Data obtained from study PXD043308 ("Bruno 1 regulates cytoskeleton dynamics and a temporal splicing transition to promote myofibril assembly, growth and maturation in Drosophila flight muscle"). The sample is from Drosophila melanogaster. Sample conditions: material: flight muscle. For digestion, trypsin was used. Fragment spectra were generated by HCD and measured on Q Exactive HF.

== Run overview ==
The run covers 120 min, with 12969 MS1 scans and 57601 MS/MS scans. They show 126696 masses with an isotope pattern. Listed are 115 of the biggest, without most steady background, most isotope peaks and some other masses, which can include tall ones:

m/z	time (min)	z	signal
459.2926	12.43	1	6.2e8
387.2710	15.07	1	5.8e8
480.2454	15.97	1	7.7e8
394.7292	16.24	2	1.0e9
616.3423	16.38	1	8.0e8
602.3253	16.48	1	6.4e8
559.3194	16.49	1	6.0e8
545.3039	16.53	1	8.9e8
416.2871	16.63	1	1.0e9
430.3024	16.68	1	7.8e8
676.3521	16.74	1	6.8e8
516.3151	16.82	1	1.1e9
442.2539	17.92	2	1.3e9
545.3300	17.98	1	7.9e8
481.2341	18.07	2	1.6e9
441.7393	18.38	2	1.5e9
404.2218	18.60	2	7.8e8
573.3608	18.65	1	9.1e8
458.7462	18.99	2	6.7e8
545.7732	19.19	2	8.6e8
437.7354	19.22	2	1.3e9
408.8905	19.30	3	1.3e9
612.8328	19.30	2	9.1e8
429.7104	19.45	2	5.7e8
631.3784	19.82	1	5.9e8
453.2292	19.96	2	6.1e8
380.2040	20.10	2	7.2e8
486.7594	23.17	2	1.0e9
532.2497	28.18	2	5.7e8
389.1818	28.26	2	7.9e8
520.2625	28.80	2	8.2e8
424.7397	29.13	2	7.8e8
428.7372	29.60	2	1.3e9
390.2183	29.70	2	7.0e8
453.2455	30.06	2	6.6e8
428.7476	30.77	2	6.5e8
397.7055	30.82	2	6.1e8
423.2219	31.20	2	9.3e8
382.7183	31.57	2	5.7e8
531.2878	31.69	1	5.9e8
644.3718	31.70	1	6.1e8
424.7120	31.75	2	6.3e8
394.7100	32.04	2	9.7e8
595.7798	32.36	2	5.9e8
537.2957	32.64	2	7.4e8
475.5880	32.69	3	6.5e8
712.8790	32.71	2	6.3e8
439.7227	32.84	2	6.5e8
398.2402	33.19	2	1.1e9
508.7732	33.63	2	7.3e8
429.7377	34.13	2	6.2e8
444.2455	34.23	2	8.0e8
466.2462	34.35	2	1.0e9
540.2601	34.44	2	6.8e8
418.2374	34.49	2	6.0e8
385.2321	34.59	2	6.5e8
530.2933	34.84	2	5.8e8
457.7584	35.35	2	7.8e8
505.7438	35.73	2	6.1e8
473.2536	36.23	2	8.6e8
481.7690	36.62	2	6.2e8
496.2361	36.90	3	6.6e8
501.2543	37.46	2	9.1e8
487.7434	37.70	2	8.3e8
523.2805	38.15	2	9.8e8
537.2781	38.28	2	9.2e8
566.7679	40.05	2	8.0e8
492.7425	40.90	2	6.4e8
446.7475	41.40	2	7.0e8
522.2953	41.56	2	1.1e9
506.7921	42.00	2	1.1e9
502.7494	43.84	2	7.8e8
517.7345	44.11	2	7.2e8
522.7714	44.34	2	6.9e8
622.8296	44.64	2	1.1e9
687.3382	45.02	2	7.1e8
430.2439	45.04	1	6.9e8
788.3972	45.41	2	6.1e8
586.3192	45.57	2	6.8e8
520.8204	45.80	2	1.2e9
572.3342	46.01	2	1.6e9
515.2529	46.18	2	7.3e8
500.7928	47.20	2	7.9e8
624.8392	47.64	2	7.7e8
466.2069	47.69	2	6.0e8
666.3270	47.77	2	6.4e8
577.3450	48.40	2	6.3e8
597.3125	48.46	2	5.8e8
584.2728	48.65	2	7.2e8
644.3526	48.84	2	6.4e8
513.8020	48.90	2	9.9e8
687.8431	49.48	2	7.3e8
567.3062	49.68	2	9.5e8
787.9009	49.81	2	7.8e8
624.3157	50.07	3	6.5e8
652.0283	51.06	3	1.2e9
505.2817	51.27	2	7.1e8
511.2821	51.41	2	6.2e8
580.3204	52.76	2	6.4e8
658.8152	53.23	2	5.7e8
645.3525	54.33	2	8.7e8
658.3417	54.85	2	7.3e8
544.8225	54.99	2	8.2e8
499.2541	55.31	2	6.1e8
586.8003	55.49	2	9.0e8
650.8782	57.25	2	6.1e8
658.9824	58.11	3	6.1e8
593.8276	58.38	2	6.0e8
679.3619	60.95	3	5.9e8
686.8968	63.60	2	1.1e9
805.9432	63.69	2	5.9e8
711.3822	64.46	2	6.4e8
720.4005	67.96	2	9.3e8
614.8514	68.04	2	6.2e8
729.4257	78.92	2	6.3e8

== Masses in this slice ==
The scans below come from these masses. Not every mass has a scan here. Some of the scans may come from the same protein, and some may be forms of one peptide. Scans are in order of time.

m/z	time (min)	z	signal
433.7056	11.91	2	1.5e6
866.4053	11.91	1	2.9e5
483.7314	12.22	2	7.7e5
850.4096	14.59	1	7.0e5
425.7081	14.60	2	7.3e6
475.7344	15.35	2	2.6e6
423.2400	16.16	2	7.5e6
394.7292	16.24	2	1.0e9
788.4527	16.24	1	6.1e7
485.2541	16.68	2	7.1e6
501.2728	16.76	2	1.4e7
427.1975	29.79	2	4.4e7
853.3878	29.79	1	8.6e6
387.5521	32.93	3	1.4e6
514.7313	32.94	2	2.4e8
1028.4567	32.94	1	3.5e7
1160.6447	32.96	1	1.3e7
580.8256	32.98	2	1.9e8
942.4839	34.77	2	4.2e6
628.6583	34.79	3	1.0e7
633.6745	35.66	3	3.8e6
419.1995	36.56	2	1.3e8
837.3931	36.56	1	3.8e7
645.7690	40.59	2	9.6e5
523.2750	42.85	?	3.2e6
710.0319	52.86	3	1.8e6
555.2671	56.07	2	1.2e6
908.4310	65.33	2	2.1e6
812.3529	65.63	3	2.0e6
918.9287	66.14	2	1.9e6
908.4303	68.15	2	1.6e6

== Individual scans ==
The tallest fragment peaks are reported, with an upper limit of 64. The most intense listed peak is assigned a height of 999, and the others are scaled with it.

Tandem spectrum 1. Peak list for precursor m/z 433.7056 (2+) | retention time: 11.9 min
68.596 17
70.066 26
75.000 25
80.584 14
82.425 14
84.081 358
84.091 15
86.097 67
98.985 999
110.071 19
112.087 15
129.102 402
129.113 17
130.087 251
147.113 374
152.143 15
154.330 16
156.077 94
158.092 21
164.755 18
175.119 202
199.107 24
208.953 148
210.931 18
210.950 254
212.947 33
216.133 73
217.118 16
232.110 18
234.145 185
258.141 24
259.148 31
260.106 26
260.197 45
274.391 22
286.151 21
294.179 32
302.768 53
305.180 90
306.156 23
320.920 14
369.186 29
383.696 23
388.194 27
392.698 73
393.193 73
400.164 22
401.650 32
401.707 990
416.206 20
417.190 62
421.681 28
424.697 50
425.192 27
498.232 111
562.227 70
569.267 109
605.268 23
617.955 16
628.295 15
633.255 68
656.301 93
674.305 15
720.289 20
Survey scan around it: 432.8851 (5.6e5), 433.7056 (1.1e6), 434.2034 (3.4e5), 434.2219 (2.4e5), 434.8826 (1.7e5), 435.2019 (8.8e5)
Matched peaks: imm(K-NH3) 84.081; imm(R-NH3) 112.087; y1-H2O 129.102; a1 129.113; y1-NH3 130.087; y1 147.113; y2-H2O 216.133; y2-NH3 217.118; y2 234.145; y3 305.180; b3-CH4SO 369.186; parent-CH4SO++ 401.707; y4-H2O 416.206; y4-NH3 417.190; parent-H2O++ 424.697; parent-NH3++ 425.192; b4-CH4SO 498.232; b4 562.227; b5-CH4SO 569.267; a5 605.268; b5 633.255; b6-CH4SO 656.301; b6 720.289
Top candidate: RM[Oxidation]EEASK
Probability: 0.85

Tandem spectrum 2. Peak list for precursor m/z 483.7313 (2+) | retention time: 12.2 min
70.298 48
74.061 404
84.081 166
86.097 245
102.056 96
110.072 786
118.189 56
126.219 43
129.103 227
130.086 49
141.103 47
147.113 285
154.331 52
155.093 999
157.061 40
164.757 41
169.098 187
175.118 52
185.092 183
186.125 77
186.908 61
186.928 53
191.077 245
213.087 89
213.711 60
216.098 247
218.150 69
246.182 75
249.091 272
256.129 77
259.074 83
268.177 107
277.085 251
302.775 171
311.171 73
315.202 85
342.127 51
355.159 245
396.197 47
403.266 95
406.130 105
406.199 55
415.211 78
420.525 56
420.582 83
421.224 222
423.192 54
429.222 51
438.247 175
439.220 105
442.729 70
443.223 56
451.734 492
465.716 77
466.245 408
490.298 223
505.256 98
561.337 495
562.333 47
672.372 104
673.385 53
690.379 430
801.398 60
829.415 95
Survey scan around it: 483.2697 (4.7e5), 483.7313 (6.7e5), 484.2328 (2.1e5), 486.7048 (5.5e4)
Matched peaks: imm(K-NH3) 84.081; imm(E) 102.056; y1-H2O 129.103; y1-NH3 130.086; y1 147.113; b2-CH4SO 213.087; y2 218.150; a2 249.091; b2-H2O 259.074; b2 277.085; b3-CH4SO 342.127; y3 403.266; b3 406.130; parent-CH4SO++ 451.734; y4 490.298; y5 561.337; y6-H2O 672.372; y6 690.379
Top candidate: M[Oxidation]EEASK[Carbamidomethyl]AK
Probability: 0.90

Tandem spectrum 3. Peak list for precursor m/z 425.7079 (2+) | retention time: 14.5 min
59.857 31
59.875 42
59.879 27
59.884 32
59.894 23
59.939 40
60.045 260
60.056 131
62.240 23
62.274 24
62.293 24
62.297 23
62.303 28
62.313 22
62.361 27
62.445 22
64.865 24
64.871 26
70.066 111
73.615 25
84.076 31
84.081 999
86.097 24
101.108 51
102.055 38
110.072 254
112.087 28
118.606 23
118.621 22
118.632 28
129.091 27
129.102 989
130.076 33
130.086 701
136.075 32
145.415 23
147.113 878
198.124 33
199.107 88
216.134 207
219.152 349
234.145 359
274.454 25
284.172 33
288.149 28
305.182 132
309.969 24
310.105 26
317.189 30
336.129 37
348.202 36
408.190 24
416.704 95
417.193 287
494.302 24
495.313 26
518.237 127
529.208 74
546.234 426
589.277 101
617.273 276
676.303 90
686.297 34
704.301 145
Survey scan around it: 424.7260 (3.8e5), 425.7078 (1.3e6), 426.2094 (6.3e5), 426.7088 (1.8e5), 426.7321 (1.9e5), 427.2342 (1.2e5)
Compared with scan 1, this peptide measures about 16.00 Da lighter. Recurring here: that scan's y1, y2 and y3. Moved by the same mass: scan 1's b4 to 546.234, b5 to 617.273, b6 to 704.301.
Matched peaks: imm(S) 60.045; imm(K-NH3) 84.081; imm(K) 101.108; imm(E) 102.055; imm(R-NH3) 112.087; y1-H2O 129.102; y1-NH3 130.086; y1 147.113; y2-H2O 216.134; y2 234.145; b2 288.149; y3 305.182; parent-H2O++ 416.704; b3 417.193; a4 518.237; b4-NH3 529.208; b4 546.234; a5 589.277; b5 617.273; y6-H2O 676.303; b6-H2O 686.297; b6 704.301
Top candidate: RMEEASK
Probability: 0.99

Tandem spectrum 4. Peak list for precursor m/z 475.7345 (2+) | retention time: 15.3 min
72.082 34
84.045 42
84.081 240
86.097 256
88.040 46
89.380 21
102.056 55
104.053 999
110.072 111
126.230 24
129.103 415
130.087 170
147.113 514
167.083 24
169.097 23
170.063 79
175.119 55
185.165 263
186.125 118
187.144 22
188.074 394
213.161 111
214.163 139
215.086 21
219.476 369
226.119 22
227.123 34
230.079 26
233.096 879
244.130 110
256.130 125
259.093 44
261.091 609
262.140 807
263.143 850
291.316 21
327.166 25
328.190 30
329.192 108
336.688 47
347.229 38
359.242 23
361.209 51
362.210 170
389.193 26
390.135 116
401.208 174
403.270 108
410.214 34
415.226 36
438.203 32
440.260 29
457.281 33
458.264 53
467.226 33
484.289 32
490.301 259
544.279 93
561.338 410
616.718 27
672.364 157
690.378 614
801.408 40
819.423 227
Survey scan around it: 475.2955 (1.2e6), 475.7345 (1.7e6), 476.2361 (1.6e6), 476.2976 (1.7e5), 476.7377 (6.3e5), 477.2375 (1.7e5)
Relative to scan 2, this peptide measures about 15.99 Da lighter. Recurring here: scan 2's y1, y3, y4, y5 and y6. Shifted by that mass: that scan's b2 to 261.091, b3 to 390.135.
Matched peaks: imm(E-H2O) 84.045; imm(K-NH3) 84.081; imm(E) 102.056; imm(M) 104.053; y1-H2O 129.103; y1-NH3 130.087; y1 147.113; a2 233.096; internal EE 259.093; b2 261.091; y6-H2O++ 336.688; b3 390.135; y7-H2O++ 401.208; y3 403.270; y7++ 410.214; parent-NH3++ 467.226; y4 490.301; y5 561.338; y6-H2O 672.364; y6 690.378; y7-H2O 801.408; y7 819.423
Top candidate: MEEASK[Carbamidomethyl]AK
Probability: 0.75

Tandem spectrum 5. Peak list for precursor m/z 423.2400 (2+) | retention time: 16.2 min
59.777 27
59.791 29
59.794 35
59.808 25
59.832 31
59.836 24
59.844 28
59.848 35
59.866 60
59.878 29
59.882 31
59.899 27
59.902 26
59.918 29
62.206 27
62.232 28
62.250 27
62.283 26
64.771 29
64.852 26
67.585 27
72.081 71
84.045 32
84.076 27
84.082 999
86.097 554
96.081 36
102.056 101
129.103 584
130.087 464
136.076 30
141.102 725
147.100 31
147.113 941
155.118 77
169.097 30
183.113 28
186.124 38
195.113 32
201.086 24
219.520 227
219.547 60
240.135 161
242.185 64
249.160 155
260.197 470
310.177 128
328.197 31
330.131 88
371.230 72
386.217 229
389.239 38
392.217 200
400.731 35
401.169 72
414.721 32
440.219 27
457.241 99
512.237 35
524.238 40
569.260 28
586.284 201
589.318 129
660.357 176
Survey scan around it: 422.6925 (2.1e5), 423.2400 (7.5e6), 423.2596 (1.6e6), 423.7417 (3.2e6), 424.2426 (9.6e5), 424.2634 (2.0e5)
Matched peaks: imm(E-H2O) 84.045; imm(K-NH3) 84.082; imm(L/I) 86.097; imm(E) 102.056; y1-H2O 129.103; y1-NH3 130.087; y1 147.113; internal AE 201.086; b2-NH3 240.135; y2-H2O 242.185; y2 260.197; b3 328.197; internal AEE 330.131; y3-H2O 371.230; y3 389.239; internal AAEE 401.169; b4-NH3 440.219; b4 457.241; b5-NH3 569.260; b5 586.284; y5 589.318; y6 660.357
Top candidate: K[Carbamidomethyl]AAEELK
Probability: 0.65
Other possibilities: [Carbamidomethyl]-KAAEELK - 0.25

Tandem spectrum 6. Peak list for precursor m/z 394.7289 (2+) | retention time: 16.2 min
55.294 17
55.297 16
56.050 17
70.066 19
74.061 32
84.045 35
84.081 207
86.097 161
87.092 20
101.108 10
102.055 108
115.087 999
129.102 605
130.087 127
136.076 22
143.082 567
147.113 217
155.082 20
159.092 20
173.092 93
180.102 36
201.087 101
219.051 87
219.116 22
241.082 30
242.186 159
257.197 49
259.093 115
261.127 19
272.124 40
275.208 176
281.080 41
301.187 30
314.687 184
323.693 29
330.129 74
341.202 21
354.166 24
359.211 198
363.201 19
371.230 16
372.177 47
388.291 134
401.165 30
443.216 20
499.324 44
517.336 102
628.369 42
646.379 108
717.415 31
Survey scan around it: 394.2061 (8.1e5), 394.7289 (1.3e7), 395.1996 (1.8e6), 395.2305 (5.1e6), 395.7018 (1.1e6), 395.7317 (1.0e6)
Matched peaks: imm(E-H2O) 84.045; imm(K-NH3) 84.081; imm(L/I) 86.097; imm(K) 101.108; imm(E) 102.055; a2 115.087; y1-H2O 129.102; y1-NH3 130.087; b2 143.082; y1 147.113; internal AE-CO 173.092; internal AE 201.087; internal EE-H2O 241.082; internal LK 242.186; y2-H2O 257.197; internal EE 259.093; b3 272.124; y2 275.208; y5-H2O++ 314.687; y5++ 323.693; internal AEE 330.129; internal EEL-H2O 354.166; y6++ 359.211; internal ELK 371.230; internal EEL 372.177; y3 388.291; b4 401.165; internal AEEL 443.216; y4-H2O 499.324; y4 517.336; y5-H2O 628.369; y5 646.379; y6 717.415
Top candidate: AAEELKK
Probability: 0.99

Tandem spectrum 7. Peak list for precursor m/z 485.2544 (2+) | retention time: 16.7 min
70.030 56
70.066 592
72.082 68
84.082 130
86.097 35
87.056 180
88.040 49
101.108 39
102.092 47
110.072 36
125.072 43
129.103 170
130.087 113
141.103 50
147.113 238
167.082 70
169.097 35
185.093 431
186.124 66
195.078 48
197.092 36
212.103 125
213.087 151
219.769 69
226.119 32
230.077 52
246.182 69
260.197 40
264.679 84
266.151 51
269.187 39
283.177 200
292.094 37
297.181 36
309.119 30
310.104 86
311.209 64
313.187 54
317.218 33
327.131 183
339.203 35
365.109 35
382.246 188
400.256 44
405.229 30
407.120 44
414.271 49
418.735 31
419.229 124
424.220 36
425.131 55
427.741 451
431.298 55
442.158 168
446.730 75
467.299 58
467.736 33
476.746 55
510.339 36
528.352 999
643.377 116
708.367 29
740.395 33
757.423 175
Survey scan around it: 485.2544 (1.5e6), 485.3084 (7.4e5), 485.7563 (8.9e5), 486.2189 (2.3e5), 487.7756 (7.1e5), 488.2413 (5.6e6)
Matched peaks: imm(P) 70.066; imm(V) 72.082; imm(K-NH3) 84.082; imm(N) 87.056; a1 88.040; imm(K) 101.108; y1-H2O 129.103; y1-NH3 130.087; y1 147.113; a2 185.093; b2-H2O 195.078; internal PN 212.103; b2 213.087; internal ND 230.077; y2 246.182; y4++ 264.679; internal PK[Carbamidomethyl] 283.177; b3-H2O 309.119; b3-NH3 310.104; y5-H2O++ 313.187; b3 327.131; internal PK[Carbamidomethyl]V 382.246; y3-NH3 414.271; y7-H2O++ 418.735; y7-NH3++ 419.229; b4-NH3 425.131; y7++ 427.741; y3 431.298; b4 442.158; parent-NH3++ 476.746; y4-H2O 510.339; y4 528.352; y5 643.377; internal PNDPK[Carbamidomethyl]V 708.367; y6-NH3 740.395; y6 757.423
Top candidate: DPNDPK[Carbamidomethyl]VK
Probability: 0.90

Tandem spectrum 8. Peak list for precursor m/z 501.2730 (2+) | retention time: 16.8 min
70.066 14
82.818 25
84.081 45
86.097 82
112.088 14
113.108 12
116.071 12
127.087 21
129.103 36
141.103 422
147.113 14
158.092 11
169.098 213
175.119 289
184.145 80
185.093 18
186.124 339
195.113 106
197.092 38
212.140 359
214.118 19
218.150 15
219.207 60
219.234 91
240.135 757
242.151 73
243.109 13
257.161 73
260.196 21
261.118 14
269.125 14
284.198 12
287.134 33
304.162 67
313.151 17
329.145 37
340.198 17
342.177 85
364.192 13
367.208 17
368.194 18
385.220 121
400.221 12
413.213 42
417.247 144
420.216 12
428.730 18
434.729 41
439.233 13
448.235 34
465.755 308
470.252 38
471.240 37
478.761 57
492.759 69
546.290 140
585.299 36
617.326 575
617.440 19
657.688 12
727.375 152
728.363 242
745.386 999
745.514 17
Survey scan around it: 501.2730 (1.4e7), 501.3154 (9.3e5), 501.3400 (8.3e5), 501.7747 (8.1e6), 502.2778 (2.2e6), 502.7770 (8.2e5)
Matched peaks: imm(L/I) 86.097; imm(R-NH3) 112.088; y1-NH3 158.092; y1 175.119; b2-NH3 240.135; b2 257.161; y2-NH3 287.134; y2 304.162; internal QAE 329.145; y6-H2O++ 364.192; b3-H2O 367.208; b3-NH3 368.194; b3 385.220; y3-NH3 400.221; y3 417.247; b4-NH3 439.233; y7++ 465.755; parent-NH3++ 492.759; y4 546.290; b5 585.299; y5 617.326; y6-H2O 727.375; y6-NH3 728.363; y6 745.386
Top candidate: AK[Carbamidomethyl]QAEIER
Probability: 0.75

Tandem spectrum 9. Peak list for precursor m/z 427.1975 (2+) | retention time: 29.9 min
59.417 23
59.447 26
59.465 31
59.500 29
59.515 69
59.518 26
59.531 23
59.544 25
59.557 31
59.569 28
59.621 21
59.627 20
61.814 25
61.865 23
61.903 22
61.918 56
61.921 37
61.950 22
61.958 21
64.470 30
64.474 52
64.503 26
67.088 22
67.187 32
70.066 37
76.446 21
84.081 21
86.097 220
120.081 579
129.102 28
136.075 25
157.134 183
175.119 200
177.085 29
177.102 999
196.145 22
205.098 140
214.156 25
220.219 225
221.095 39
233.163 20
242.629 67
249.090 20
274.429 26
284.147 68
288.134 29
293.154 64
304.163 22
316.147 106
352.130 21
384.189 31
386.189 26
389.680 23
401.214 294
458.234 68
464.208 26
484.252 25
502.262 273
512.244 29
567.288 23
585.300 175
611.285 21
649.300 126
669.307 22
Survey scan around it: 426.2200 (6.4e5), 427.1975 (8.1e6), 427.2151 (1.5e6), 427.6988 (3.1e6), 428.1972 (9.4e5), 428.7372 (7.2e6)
Matched peaks: imm(P) 70.066; imm(F) 120.081; y1 175.119; a2 177.102; b2 205.098; internal M[Oxidation]T-CO 221.095; y4-H2O++ 242.629; internal M[Oxidation]T 249.090; b3-CH4SO 288.134; y2 304.163; y5-H2O++ 316.147; b3 352.130; y3-NH3 384.189; y6-H2O++ 389.680; y3 401.214; y4-H2O 484.252; y4 502.262; y5-CH4SO 585.300; y5 649.300
Top candidate: GFM[Oxidation]TPER
Probability: 0.99

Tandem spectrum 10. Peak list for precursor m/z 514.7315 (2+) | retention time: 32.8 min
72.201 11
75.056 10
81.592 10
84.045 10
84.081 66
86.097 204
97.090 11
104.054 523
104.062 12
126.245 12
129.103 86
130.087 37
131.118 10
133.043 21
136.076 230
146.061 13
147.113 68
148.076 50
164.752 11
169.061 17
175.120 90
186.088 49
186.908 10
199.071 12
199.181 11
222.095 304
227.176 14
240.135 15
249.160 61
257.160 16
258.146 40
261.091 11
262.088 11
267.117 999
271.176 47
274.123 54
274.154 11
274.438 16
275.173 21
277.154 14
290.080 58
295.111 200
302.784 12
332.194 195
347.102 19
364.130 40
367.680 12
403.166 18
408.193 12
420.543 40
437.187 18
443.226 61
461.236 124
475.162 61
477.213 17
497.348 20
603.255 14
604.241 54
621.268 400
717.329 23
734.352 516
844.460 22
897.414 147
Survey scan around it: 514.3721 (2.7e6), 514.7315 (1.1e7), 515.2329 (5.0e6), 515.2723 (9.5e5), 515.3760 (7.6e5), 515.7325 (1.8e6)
Matched peaks: imm(E-H2O) 84.045; imm(K-NH3) 84.081; imm(L/I) 86.097; imm(M) 104.054; y1-H2O 129.103; y1-NH3 130.087; imm(C(cam)) 133.043; imm(Y) 136.076; y1 147.113; internal GQ 186.088; internal YI-CO 249.160; y2-H2O 257.160; y2-NH3 258.146; internal C[Carbamidomethyl]E-CO 262.088; a2 267.117; internal IC[Carbamidomethyl] 274.123; y2 275.173; internal YI 277.154; internal C[Carbamidomethyl]E 290.080; b2 295.111; y3 332.194; internal C[Carbamidomethyl]EG 347.102; y6++ 367.680; internal IC[Carbamidomethyl]E 403.166; b3 408.193; internal YIC[Carbamidomethyl] 437.187; y4-H2O 443.226; y4 461.236; internal C[Carbamidomethyl]EGQ 475.162; y5-H2O 603.255; y5-NH3 604.241; y5 621.268; y6-NH3 717.329; y6 734.352; y7 897.414
Top candidate: MYIC[Carbamidomethyl]EGQK
Probability: 0.99

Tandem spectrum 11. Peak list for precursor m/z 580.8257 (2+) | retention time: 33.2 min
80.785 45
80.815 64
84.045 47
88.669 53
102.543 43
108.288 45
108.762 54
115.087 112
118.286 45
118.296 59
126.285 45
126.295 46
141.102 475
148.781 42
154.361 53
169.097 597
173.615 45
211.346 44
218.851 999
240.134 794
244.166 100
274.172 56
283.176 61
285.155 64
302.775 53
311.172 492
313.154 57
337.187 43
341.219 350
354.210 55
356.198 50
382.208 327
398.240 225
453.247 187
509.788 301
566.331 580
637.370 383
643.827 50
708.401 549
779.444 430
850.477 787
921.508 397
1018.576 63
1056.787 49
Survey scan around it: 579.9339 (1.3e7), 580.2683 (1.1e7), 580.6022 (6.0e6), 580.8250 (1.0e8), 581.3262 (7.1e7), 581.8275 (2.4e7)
Matched peaks: a2 115.087; internal AP-CO 141.102; internal AP 169.097; b3 240.134; y2 244.166; a4 283.176; internal AAAA 285.155; b4 311.172; y3 341.219; b5 382.208; y4 398.240; b6 453.247; y12++ 509.788; y6 566.331; y7 637.370; y8 708.401; y9 779.444; y10 850.477; y11 921.508; y12 1018.576
Top candidate: AAPAAAAAPAGPPK
Probability: 0.99

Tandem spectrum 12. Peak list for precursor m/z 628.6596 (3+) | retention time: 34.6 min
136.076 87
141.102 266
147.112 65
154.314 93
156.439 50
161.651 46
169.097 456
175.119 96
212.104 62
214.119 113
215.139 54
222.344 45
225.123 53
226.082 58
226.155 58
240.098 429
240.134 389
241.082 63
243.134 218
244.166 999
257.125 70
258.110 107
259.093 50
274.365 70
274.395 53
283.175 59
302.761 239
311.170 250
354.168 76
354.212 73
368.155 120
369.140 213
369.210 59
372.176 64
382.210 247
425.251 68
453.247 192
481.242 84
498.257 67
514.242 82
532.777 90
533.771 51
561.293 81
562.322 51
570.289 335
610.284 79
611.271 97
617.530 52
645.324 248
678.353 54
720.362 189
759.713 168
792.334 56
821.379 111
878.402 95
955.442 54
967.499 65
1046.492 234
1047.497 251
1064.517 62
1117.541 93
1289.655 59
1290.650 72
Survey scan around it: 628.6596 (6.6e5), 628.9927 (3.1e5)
Against scan 11, this peptide measures about 723.32 Da heavier. Recurring here: scan 11's b3, b4, b5, b6 and y2. Moved by the same mass: that scan's y3 to 1064.517 (y9 here), y6 to 1289.655 (y12 here).
Matched peaks: y1 147.112; internal AAA 214.119; y2-H2O 226.155; b3 240.134; y2 244.166; a4 283.175; b4 311.170; a5 354.212; b5 382.210; a6 425.251; b6 453.247; y9++ 532.777; y10++ 561.293; y5 570.289; y12++ 645.324; y8 967.499; y9-NH3 1047.497; y9 1064.517; y12 1289.655; y12 M+1 1290.650
Top candidate: AAPAAAAAPAGPPK[Carbamidomethyl]DPNDPK
Probability: 0.70

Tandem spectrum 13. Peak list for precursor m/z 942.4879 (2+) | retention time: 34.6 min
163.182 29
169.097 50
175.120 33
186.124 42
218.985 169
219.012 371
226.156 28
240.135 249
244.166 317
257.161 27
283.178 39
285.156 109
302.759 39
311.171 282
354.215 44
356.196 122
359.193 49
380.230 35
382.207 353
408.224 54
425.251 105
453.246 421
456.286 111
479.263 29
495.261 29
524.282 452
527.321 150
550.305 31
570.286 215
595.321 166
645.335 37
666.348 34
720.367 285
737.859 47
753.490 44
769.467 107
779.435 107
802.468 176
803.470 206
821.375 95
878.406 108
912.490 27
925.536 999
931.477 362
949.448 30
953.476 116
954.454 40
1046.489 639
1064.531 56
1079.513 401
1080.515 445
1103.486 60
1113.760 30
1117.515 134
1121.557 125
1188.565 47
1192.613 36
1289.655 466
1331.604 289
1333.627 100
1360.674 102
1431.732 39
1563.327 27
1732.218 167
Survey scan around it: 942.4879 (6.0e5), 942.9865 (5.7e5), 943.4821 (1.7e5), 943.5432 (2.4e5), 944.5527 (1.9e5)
Relative to scan 11, this peptide measures about 723.32 Da heavier. The peaks in common include that scan's b3, b4, b5, b6 and y2. Shifted by that mass: scan 11's y3 to 1064.531 (y9 here), y4 to 1121.557 (y10 here), y6 to 1289.655 (y12 here), y7 to 1360.674 (y13 here), y8 to 1431.732 (y14 here).
Matched peaks: y2-H2O 226.156; b3 240.135; y2 244.166; a4 283.178; internal AAAA 285.156; b4 311.171; a5 354.215; y3 359.193; internal PPK[Carbamidomethyl] 380.230; b5 382.207; a6 425.251; b6 453.246; b7 524.282; y5 570.286; b8 595.321; y12++ 645.335; y9 1064.531; y10 1121.557; y11 1192.613; y12 1289.655; y13 1360.674; y14 1431.732
Top candidate: AAPAAAAAPAGPPK[Carbamidomethyl]DPNDPK
Probability: 0.70

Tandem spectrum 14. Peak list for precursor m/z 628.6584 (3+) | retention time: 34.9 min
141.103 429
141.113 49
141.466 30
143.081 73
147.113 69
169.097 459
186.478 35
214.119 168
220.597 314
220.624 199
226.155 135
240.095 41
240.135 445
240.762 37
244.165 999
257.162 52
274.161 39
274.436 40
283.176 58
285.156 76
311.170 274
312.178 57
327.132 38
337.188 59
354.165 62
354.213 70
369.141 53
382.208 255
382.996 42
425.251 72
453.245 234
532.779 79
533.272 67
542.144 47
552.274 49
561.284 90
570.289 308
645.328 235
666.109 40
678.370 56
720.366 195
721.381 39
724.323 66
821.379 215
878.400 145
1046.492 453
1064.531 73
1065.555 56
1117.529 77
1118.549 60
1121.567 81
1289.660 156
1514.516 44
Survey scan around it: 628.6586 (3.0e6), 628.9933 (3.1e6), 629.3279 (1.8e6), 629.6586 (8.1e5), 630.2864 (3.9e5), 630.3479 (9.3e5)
Relative to scan 11, the neutral mass is about 723.32 Da heavier. The peaks in common include scan 11's b3, b4, b5, b6 and y2. Moved by the same mass: scan 11's y3 to 1064.531 (y9 here), y4 to 1121.567 (y10 here), y6 to 1289.660 (y12 here).
Matched peaks: internal AP-CO 141.103; b2 143.081; y1 147.113; internal AP 169.097; internal AAA 214.119; y2-H2O 226.155; b3 240.135; y2 244.165; a4 283.176; internal AAAA 285.156; b4 311.170; internal DPN 327.132; a5 354.213; b5 382.208; a6 425.251; b6 453.245; y9++ 532.779; y5-H2O 552.274; y10++ 561.284; y5 570.289; y12++ 645.328; internal PK[Carbamidomethyl]DPND 724.323; y9 1064.531; y10 1121.567; y12 1289.660
Top candidate: AAPAAAAAPAGPPK[Carbamidomethyl]DPNDPK
Probability: 0.60
Other possibilities: AAPAAAAAPAGPPKD[Carbamidomethyl]PNDPK - 0.10

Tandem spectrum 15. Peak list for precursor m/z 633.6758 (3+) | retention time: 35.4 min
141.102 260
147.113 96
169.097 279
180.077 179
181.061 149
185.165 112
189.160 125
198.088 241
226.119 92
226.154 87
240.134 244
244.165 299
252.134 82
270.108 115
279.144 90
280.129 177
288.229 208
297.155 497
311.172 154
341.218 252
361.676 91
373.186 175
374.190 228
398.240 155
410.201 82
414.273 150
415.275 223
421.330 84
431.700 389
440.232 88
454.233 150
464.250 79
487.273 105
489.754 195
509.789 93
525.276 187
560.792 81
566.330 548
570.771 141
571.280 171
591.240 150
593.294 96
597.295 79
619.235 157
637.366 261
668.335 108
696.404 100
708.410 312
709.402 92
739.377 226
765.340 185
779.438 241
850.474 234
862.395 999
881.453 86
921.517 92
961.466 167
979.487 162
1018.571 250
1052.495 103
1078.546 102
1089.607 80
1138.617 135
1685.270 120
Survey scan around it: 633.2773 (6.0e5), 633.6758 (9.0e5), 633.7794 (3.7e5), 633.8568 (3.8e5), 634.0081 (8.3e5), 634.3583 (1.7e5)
Against scan 11, this peptide measures about 738.37 Da heavier. The peaks in common include scan 11's y6, y7, y8, y9, y10, y11, y12 and y12++.
Matched peaks: y1 147.113; internal PAG 226.119; y2-H2O 226.154; b3 240.134; y2 244.165; internal GPP 252.134; internal APAG 297.155; b4 311.172; y3 341.218; b8-NH3++ 361.676; y4 398.240; b11++ 489.754; y12++ 509.789; b12++ 525.276; b13++ 560.792; y6 566.330; internal PAANGK[Carboxymethyl] 597.295; y7 637.366; y8 708.410; b8 739.377; y9 779.438; y10 850.474; b10 881.453; y11 921.517; b11-NH3 961.466; y12 1018.571; y13 1089.607
Top candidate: AAPAANGK[Carboxymethyl]AAPAAAAAPAGPPK
Probability: 0.70

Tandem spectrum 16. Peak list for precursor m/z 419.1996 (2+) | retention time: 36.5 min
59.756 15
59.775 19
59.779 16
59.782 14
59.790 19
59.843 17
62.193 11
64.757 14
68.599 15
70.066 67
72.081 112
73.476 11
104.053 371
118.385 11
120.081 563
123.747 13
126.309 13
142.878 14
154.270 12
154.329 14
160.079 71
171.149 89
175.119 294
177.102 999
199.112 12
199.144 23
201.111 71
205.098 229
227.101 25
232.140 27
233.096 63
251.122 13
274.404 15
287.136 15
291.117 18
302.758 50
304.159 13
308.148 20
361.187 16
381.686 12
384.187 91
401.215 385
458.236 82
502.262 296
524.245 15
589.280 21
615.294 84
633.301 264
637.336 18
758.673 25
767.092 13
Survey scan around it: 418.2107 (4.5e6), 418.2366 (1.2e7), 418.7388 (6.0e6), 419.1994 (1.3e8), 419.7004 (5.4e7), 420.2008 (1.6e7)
Relative to scan 9, this peptide measures about 16.00 Da lighter. Shared peaks include that scan's b2, y1, y2, y3 and y4. Moved by the same mass: scan 9's y5 to 633.301.
Matched peaks: imm(P) 70.066; imm(M) 104.053; imm(F) 120.081; y1 175.119; a2 177.102; b2 205.098; internal PE 227.101; internal MT 233.096; y2-NH3 287.136; y2 304.159; y6-H2O++ 381.686; y3-NH3 384.187; y3 401.215; y4 502.262; y5-H2O 615.294; y5 633.301
Top candidate: GFMTPER
Probability: 0.99

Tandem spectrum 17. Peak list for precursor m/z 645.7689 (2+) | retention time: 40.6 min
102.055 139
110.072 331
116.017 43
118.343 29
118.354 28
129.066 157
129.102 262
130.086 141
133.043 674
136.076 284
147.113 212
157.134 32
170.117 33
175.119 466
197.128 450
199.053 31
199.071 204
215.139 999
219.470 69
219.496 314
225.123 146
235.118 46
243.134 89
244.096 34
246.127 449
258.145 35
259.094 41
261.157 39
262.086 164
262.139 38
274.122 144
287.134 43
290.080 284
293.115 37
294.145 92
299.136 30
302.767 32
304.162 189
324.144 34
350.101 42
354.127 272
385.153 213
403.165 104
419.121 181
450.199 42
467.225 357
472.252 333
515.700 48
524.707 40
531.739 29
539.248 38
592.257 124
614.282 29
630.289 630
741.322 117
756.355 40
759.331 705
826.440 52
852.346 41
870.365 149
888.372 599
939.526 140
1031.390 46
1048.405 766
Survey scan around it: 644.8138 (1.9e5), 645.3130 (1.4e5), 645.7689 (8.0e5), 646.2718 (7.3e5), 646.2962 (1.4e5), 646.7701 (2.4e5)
Matched peaks: a1 102.055; imm(C(cam)) 133.043; imm(Y) 136.076; y1 175.119; a2 215.139; b2-H2O 225.123; b2 243.134; internal IC[Carbamidomethyl]-CO 246.127; internal EE 259.094; internal C[Carbamidomethyl]E-CO 262.086; internal IC[Carbamidomethyl] 274.122; y2-NH3 287.134; internal C[Carbamidomethyl]E 290.080; internal EY 293.115; y2 304.162; b3-H2O 385.153; b3 403.165; internal C[Carbamidomethyl]EE 419.121; y3-NH3 450.199; y3 467.225; y7-H2O++ 515.700; y7++ 524.707; y4 630.289; y5-H2O 741.322; y5 759.331; y6-H2O 870.365; y6 888.372; y7 1048.405
Top candidate: EIC[Carbamidomethyl]EEYYER
Probability: 0.99

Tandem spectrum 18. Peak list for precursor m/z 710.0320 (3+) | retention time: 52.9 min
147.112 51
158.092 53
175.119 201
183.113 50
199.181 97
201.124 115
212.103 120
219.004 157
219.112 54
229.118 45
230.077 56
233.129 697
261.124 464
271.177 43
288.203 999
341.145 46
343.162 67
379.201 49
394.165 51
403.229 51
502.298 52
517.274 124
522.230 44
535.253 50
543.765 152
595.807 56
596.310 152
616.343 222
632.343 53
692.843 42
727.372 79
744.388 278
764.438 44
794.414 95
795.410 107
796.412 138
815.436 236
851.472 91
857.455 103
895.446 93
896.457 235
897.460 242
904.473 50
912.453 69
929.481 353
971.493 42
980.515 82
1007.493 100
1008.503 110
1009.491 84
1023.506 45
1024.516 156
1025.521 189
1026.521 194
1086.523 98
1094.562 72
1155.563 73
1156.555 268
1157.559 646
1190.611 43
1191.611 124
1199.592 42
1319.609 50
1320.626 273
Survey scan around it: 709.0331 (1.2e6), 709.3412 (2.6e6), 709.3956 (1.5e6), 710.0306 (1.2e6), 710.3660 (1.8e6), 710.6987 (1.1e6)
Matched peaks: y1-NH3 158.092; y1 175.119; y2-NH3 271.177; y2 288.203; internal IND 343.162; y3 403.229; y4 517.274; b8-NH3++ 535.253; b8++ 543.765; y5 616.343; b11++ 692.843; y6-NH3 727.372; y7 815.436; b6 857.455; y8-NH3 912.453; y8 929.481; b7 971.493; b8 1086.523; b9 1199.592
Top candidate: K[Carbamidomethyl]KDWEINDLNAQVNDLR
Probability: 0.35
Other possibilities: KK[Carbamidomethyl]DWEINDLNAQVNDLR - 0.25; [Carbamidomethyl]-KKDWEINDLNAQVNDLR - 0.10

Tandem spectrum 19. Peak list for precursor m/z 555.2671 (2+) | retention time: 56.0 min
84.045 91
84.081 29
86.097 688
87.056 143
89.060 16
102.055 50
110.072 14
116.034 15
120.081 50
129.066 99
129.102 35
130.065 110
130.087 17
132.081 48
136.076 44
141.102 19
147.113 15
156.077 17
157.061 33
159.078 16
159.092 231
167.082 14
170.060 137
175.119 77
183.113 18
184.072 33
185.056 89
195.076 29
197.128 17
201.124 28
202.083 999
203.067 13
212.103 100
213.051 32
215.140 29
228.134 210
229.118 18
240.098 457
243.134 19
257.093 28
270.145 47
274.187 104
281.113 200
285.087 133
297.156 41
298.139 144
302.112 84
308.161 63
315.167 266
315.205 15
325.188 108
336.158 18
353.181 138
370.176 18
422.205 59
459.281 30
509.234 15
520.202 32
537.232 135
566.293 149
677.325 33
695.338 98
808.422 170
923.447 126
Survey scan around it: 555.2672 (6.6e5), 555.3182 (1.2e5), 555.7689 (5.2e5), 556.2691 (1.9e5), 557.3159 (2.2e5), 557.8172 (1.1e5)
Matched peaks: imm(E-H2O) 84.045; imm(L/I) 86.097; imm(E) 102.055; imm(Y) 136.076; imm(W) 159.092; y1 175.119; y2 274.187; b2 302.112; y4 566.293; y5-H2O 677.325; y5 695.338; y6 808.422; y7 923.447
Top candidate: WDLEYEVR
Probability: 0.99

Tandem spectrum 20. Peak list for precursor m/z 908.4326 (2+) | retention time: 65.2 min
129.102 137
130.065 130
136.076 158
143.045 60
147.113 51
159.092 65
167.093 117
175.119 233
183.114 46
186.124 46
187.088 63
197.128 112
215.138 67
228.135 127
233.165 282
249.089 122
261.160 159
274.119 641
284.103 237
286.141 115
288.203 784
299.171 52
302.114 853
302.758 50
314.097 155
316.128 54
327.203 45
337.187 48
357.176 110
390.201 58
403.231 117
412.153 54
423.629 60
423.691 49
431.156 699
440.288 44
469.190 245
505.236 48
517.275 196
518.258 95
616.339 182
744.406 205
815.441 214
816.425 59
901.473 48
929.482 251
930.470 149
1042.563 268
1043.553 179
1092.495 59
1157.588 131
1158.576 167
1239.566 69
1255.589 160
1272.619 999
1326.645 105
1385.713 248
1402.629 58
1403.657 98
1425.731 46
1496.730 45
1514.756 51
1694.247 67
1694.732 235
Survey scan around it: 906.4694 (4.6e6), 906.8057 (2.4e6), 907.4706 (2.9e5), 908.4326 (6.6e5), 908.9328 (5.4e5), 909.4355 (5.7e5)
Matched peaks: imm(W) 159.092; y1 175.119; internal LN 228.135; a2 274.119; b2-H2O 284.103; y2 288.203; internal LNA 299.171; b2 302.114; internal WE 316.128; y3 403.231; b3 431.156; y4 517.275; y5 616.339; y6 744.406; y7 815.441; y8 929.482; y9 1042.563; y10 1157.588; y11-NH3 1255.589; y11 1272.619; y12 1385.713; y13-H2O 1496.730; y13 1514.756
Top candidate: DWEIN[Deamidated]DLNAQVNDLR
Probability: 0.50
Other possibilities: DWEINDLN[Deamidated]AQVNDLR - 0.45

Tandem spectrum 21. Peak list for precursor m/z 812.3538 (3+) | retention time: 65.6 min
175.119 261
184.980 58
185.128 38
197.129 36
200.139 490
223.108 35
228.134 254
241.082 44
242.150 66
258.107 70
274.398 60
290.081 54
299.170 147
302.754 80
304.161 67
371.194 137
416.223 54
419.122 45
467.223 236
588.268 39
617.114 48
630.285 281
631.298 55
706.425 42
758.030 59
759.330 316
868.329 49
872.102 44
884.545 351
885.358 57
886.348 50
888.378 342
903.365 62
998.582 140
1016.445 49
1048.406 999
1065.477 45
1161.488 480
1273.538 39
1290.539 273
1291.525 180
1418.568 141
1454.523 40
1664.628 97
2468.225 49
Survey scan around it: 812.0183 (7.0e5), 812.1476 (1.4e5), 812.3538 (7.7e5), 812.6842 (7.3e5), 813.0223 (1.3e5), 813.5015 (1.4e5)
Matched peaks: y1 175.119; a2 200.139; b2 228.134; internal LQ 242.150; internal QE 258.107; internal C[Carbamidomethyl]E 290.081; y2 304.161; internal ELQ 371.194; internal C[Carbamidomethyl]EE 419.122; y3 467.223; b6 588.268; y4 630.285; y5 759.330; b9-H2O 885.358; b9-NH3 886.348; y6 888.378; b9 903.365; b10 1016.445; y7 1048.406; y8 1161.488; b12 1273.538; y9 1290.539; y10 1418.568
Top candidate: NLSDASEGELQEIC[Carbamidomethyl]EEYYER picked at isotope +1
Probability: 0.99

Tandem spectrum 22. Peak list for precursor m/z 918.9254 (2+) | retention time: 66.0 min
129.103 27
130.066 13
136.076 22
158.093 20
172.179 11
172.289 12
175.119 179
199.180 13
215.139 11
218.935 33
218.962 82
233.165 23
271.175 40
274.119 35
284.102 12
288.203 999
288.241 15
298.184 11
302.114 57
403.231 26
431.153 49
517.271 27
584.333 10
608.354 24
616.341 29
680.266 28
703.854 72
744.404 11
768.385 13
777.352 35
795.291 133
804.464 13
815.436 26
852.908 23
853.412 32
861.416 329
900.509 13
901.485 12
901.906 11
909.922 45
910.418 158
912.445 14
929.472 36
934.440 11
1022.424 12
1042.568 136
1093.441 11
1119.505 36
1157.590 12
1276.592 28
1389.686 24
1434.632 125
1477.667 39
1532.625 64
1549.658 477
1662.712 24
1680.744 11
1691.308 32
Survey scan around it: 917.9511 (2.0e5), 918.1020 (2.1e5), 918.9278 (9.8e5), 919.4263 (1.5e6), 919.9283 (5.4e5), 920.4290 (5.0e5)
Matched peaks: none
Top candidate: not identified

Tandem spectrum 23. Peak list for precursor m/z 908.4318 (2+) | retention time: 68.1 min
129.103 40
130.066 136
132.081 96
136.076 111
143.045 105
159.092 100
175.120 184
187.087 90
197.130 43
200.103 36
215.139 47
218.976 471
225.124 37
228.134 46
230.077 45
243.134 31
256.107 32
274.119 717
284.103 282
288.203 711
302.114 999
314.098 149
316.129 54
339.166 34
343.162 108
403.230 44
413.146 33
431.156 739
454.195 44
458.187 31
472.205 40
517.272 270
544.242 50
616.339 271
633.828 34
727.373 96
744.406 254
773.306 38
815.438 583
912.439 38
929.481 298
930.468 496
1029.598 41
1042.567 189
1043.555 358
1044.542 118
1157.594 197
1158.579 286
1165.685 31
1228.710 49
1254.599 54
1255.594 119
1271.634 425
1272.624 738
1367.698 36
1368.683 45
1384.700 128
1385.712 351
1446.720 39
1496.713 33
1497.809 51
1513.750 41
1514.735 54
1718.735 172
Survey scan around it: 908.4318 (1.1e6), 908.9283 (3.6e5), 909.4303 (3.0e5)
Matched peaks: imm(W) 159.092; y1 175.120; internal AQ 200.103; internal EI-CO 215.139; internal EI-H2O 225.124; internal IN 228.134; internal ND 230.077; internal EI 243.134; a2 274.119; b2-H2O 284.103; y2 288.203; b2 302.114; internal WE 316.129; internal IND 343.162; y3 403.230; b3-H2O 413.146; b3 431.156; internal NDLN[Deamidated] 458.187; internal EIND 472.205; y4 517.272; b4 544.242; y5 616.339; y6-NH3 727.373; y6 744.406; b6 773.306; y7 815.438; y8-H2O 912.439; y8 930.468; y9 1043.555; y10 1158.579; y11-H2O 1254.599; y11-NH3 1255.594; y11 1272.624; y12-H2O 1367.698; y12-NH3 1368.683; y12 1385.712; y13-H2O 1496.713; y13 1514.735
Top candidate: DWEINDLN[Deamidated]AQVNDLR
Probability: 0.95

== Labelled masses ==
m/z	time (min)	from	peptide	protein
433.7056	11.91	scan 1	RM[Oxidation]EEASK	wupA
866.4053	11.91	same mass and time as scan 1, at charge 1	RM[Oxidation]EEASK	wupA
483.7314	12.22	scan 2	M[Oxidation]EEASK[Carbamidomethyl]AK	wupA
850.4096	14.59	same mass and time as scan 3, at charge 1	RMEEASK	wupA
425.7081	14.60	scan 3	RMEEASK	wupA
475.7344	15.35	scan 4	MEEASK[Carbamidomethyl]AK (uncertain)	wupA, if the peptide is right
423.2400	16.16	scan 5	K[Carbamidomethyl]AAEELK (site uncertain)	wupA
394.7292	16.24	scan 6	AAEELKK	wupA
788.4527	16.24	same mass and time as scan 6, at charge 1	AAEELKK	wupA
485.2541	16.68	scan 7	DPNDPK[Carbamidomethyl]VK	wupA
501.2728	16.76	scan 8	AK[Carbamidomethyl]QAEIER (uncertain)	wupA, if the peptide is right
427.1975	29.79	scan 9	GFM[Oxidation]TPER	wupA
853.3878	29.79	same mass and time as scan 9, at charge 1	GFM[Oxidation]TPER	wupA
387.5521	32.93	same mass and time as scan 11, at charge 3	AAPAAAAAPAGPPK	wupA
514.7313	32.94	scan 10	MYIC[Carbamidomethyl]EGQK	wupA
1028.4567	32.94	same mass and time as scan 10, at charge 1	MYIC[Carbamidomethyl]EGQK	wupA
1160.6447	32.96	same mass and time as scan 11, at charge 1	AAPAAAAAPAGPPK	wupA
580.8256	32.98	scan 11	AAPAAAAAPAGPPK	wupA
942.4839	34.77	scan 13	AAPAAAAAPAGPPK[Carbamidomethyl]DPNDPK (uncertain)	wupA, if the peptide is right
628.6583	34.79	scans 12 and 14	AAPAAAAAPAGPPK[Carbamidomethyl]DPNDPK (uncertain)	wupA, if the peptide is right
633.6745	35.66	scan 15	AAPAANGK[Carboxymethyl]AAPAAAAAPAGPPK (uncertain)	wupA, if the peptide is right
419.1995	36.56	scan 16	GFMTPER	wupA
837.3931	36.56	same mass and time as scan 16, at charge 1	GFMTPER	wupA
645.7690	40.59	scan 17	EIC[Carbamidomethyl]EEYYER	wupA
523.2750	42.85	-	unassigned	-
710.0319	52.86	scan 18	K[Carbamidomethyl]KDWEINDLNAQVNDLR (only a guess)	wupA, if the peptide is right
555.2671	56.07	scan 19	WDLEYEVR	wupA
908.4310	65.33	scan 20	DWEIN[Deamidated]DLNAQVNDLR (site uncertain)	wupA
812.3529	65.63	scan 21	NLSDASEGELQEIC[Carbamidomethyl]EEYYER picked at isotope +1	wupA
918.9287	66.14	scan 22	unassigned	-
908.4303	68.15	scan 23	DWEINDLN[Deamidated]AQVNDLR	wupA

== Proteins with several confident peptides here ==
- Scans 1, 2, 3, 5, 6, 7, 9, 10, 11, 16, 17, 19, 20, 21 and 23: 12 peptides of Troponin I (wupA, P36188). These scans cover residues 42-63, 85-93, 98-104, 115-122, 144-179 and 182-196 of its 269 residues. Scans 4, 8, 12, 13, 14, 15 and 18 may belong here too.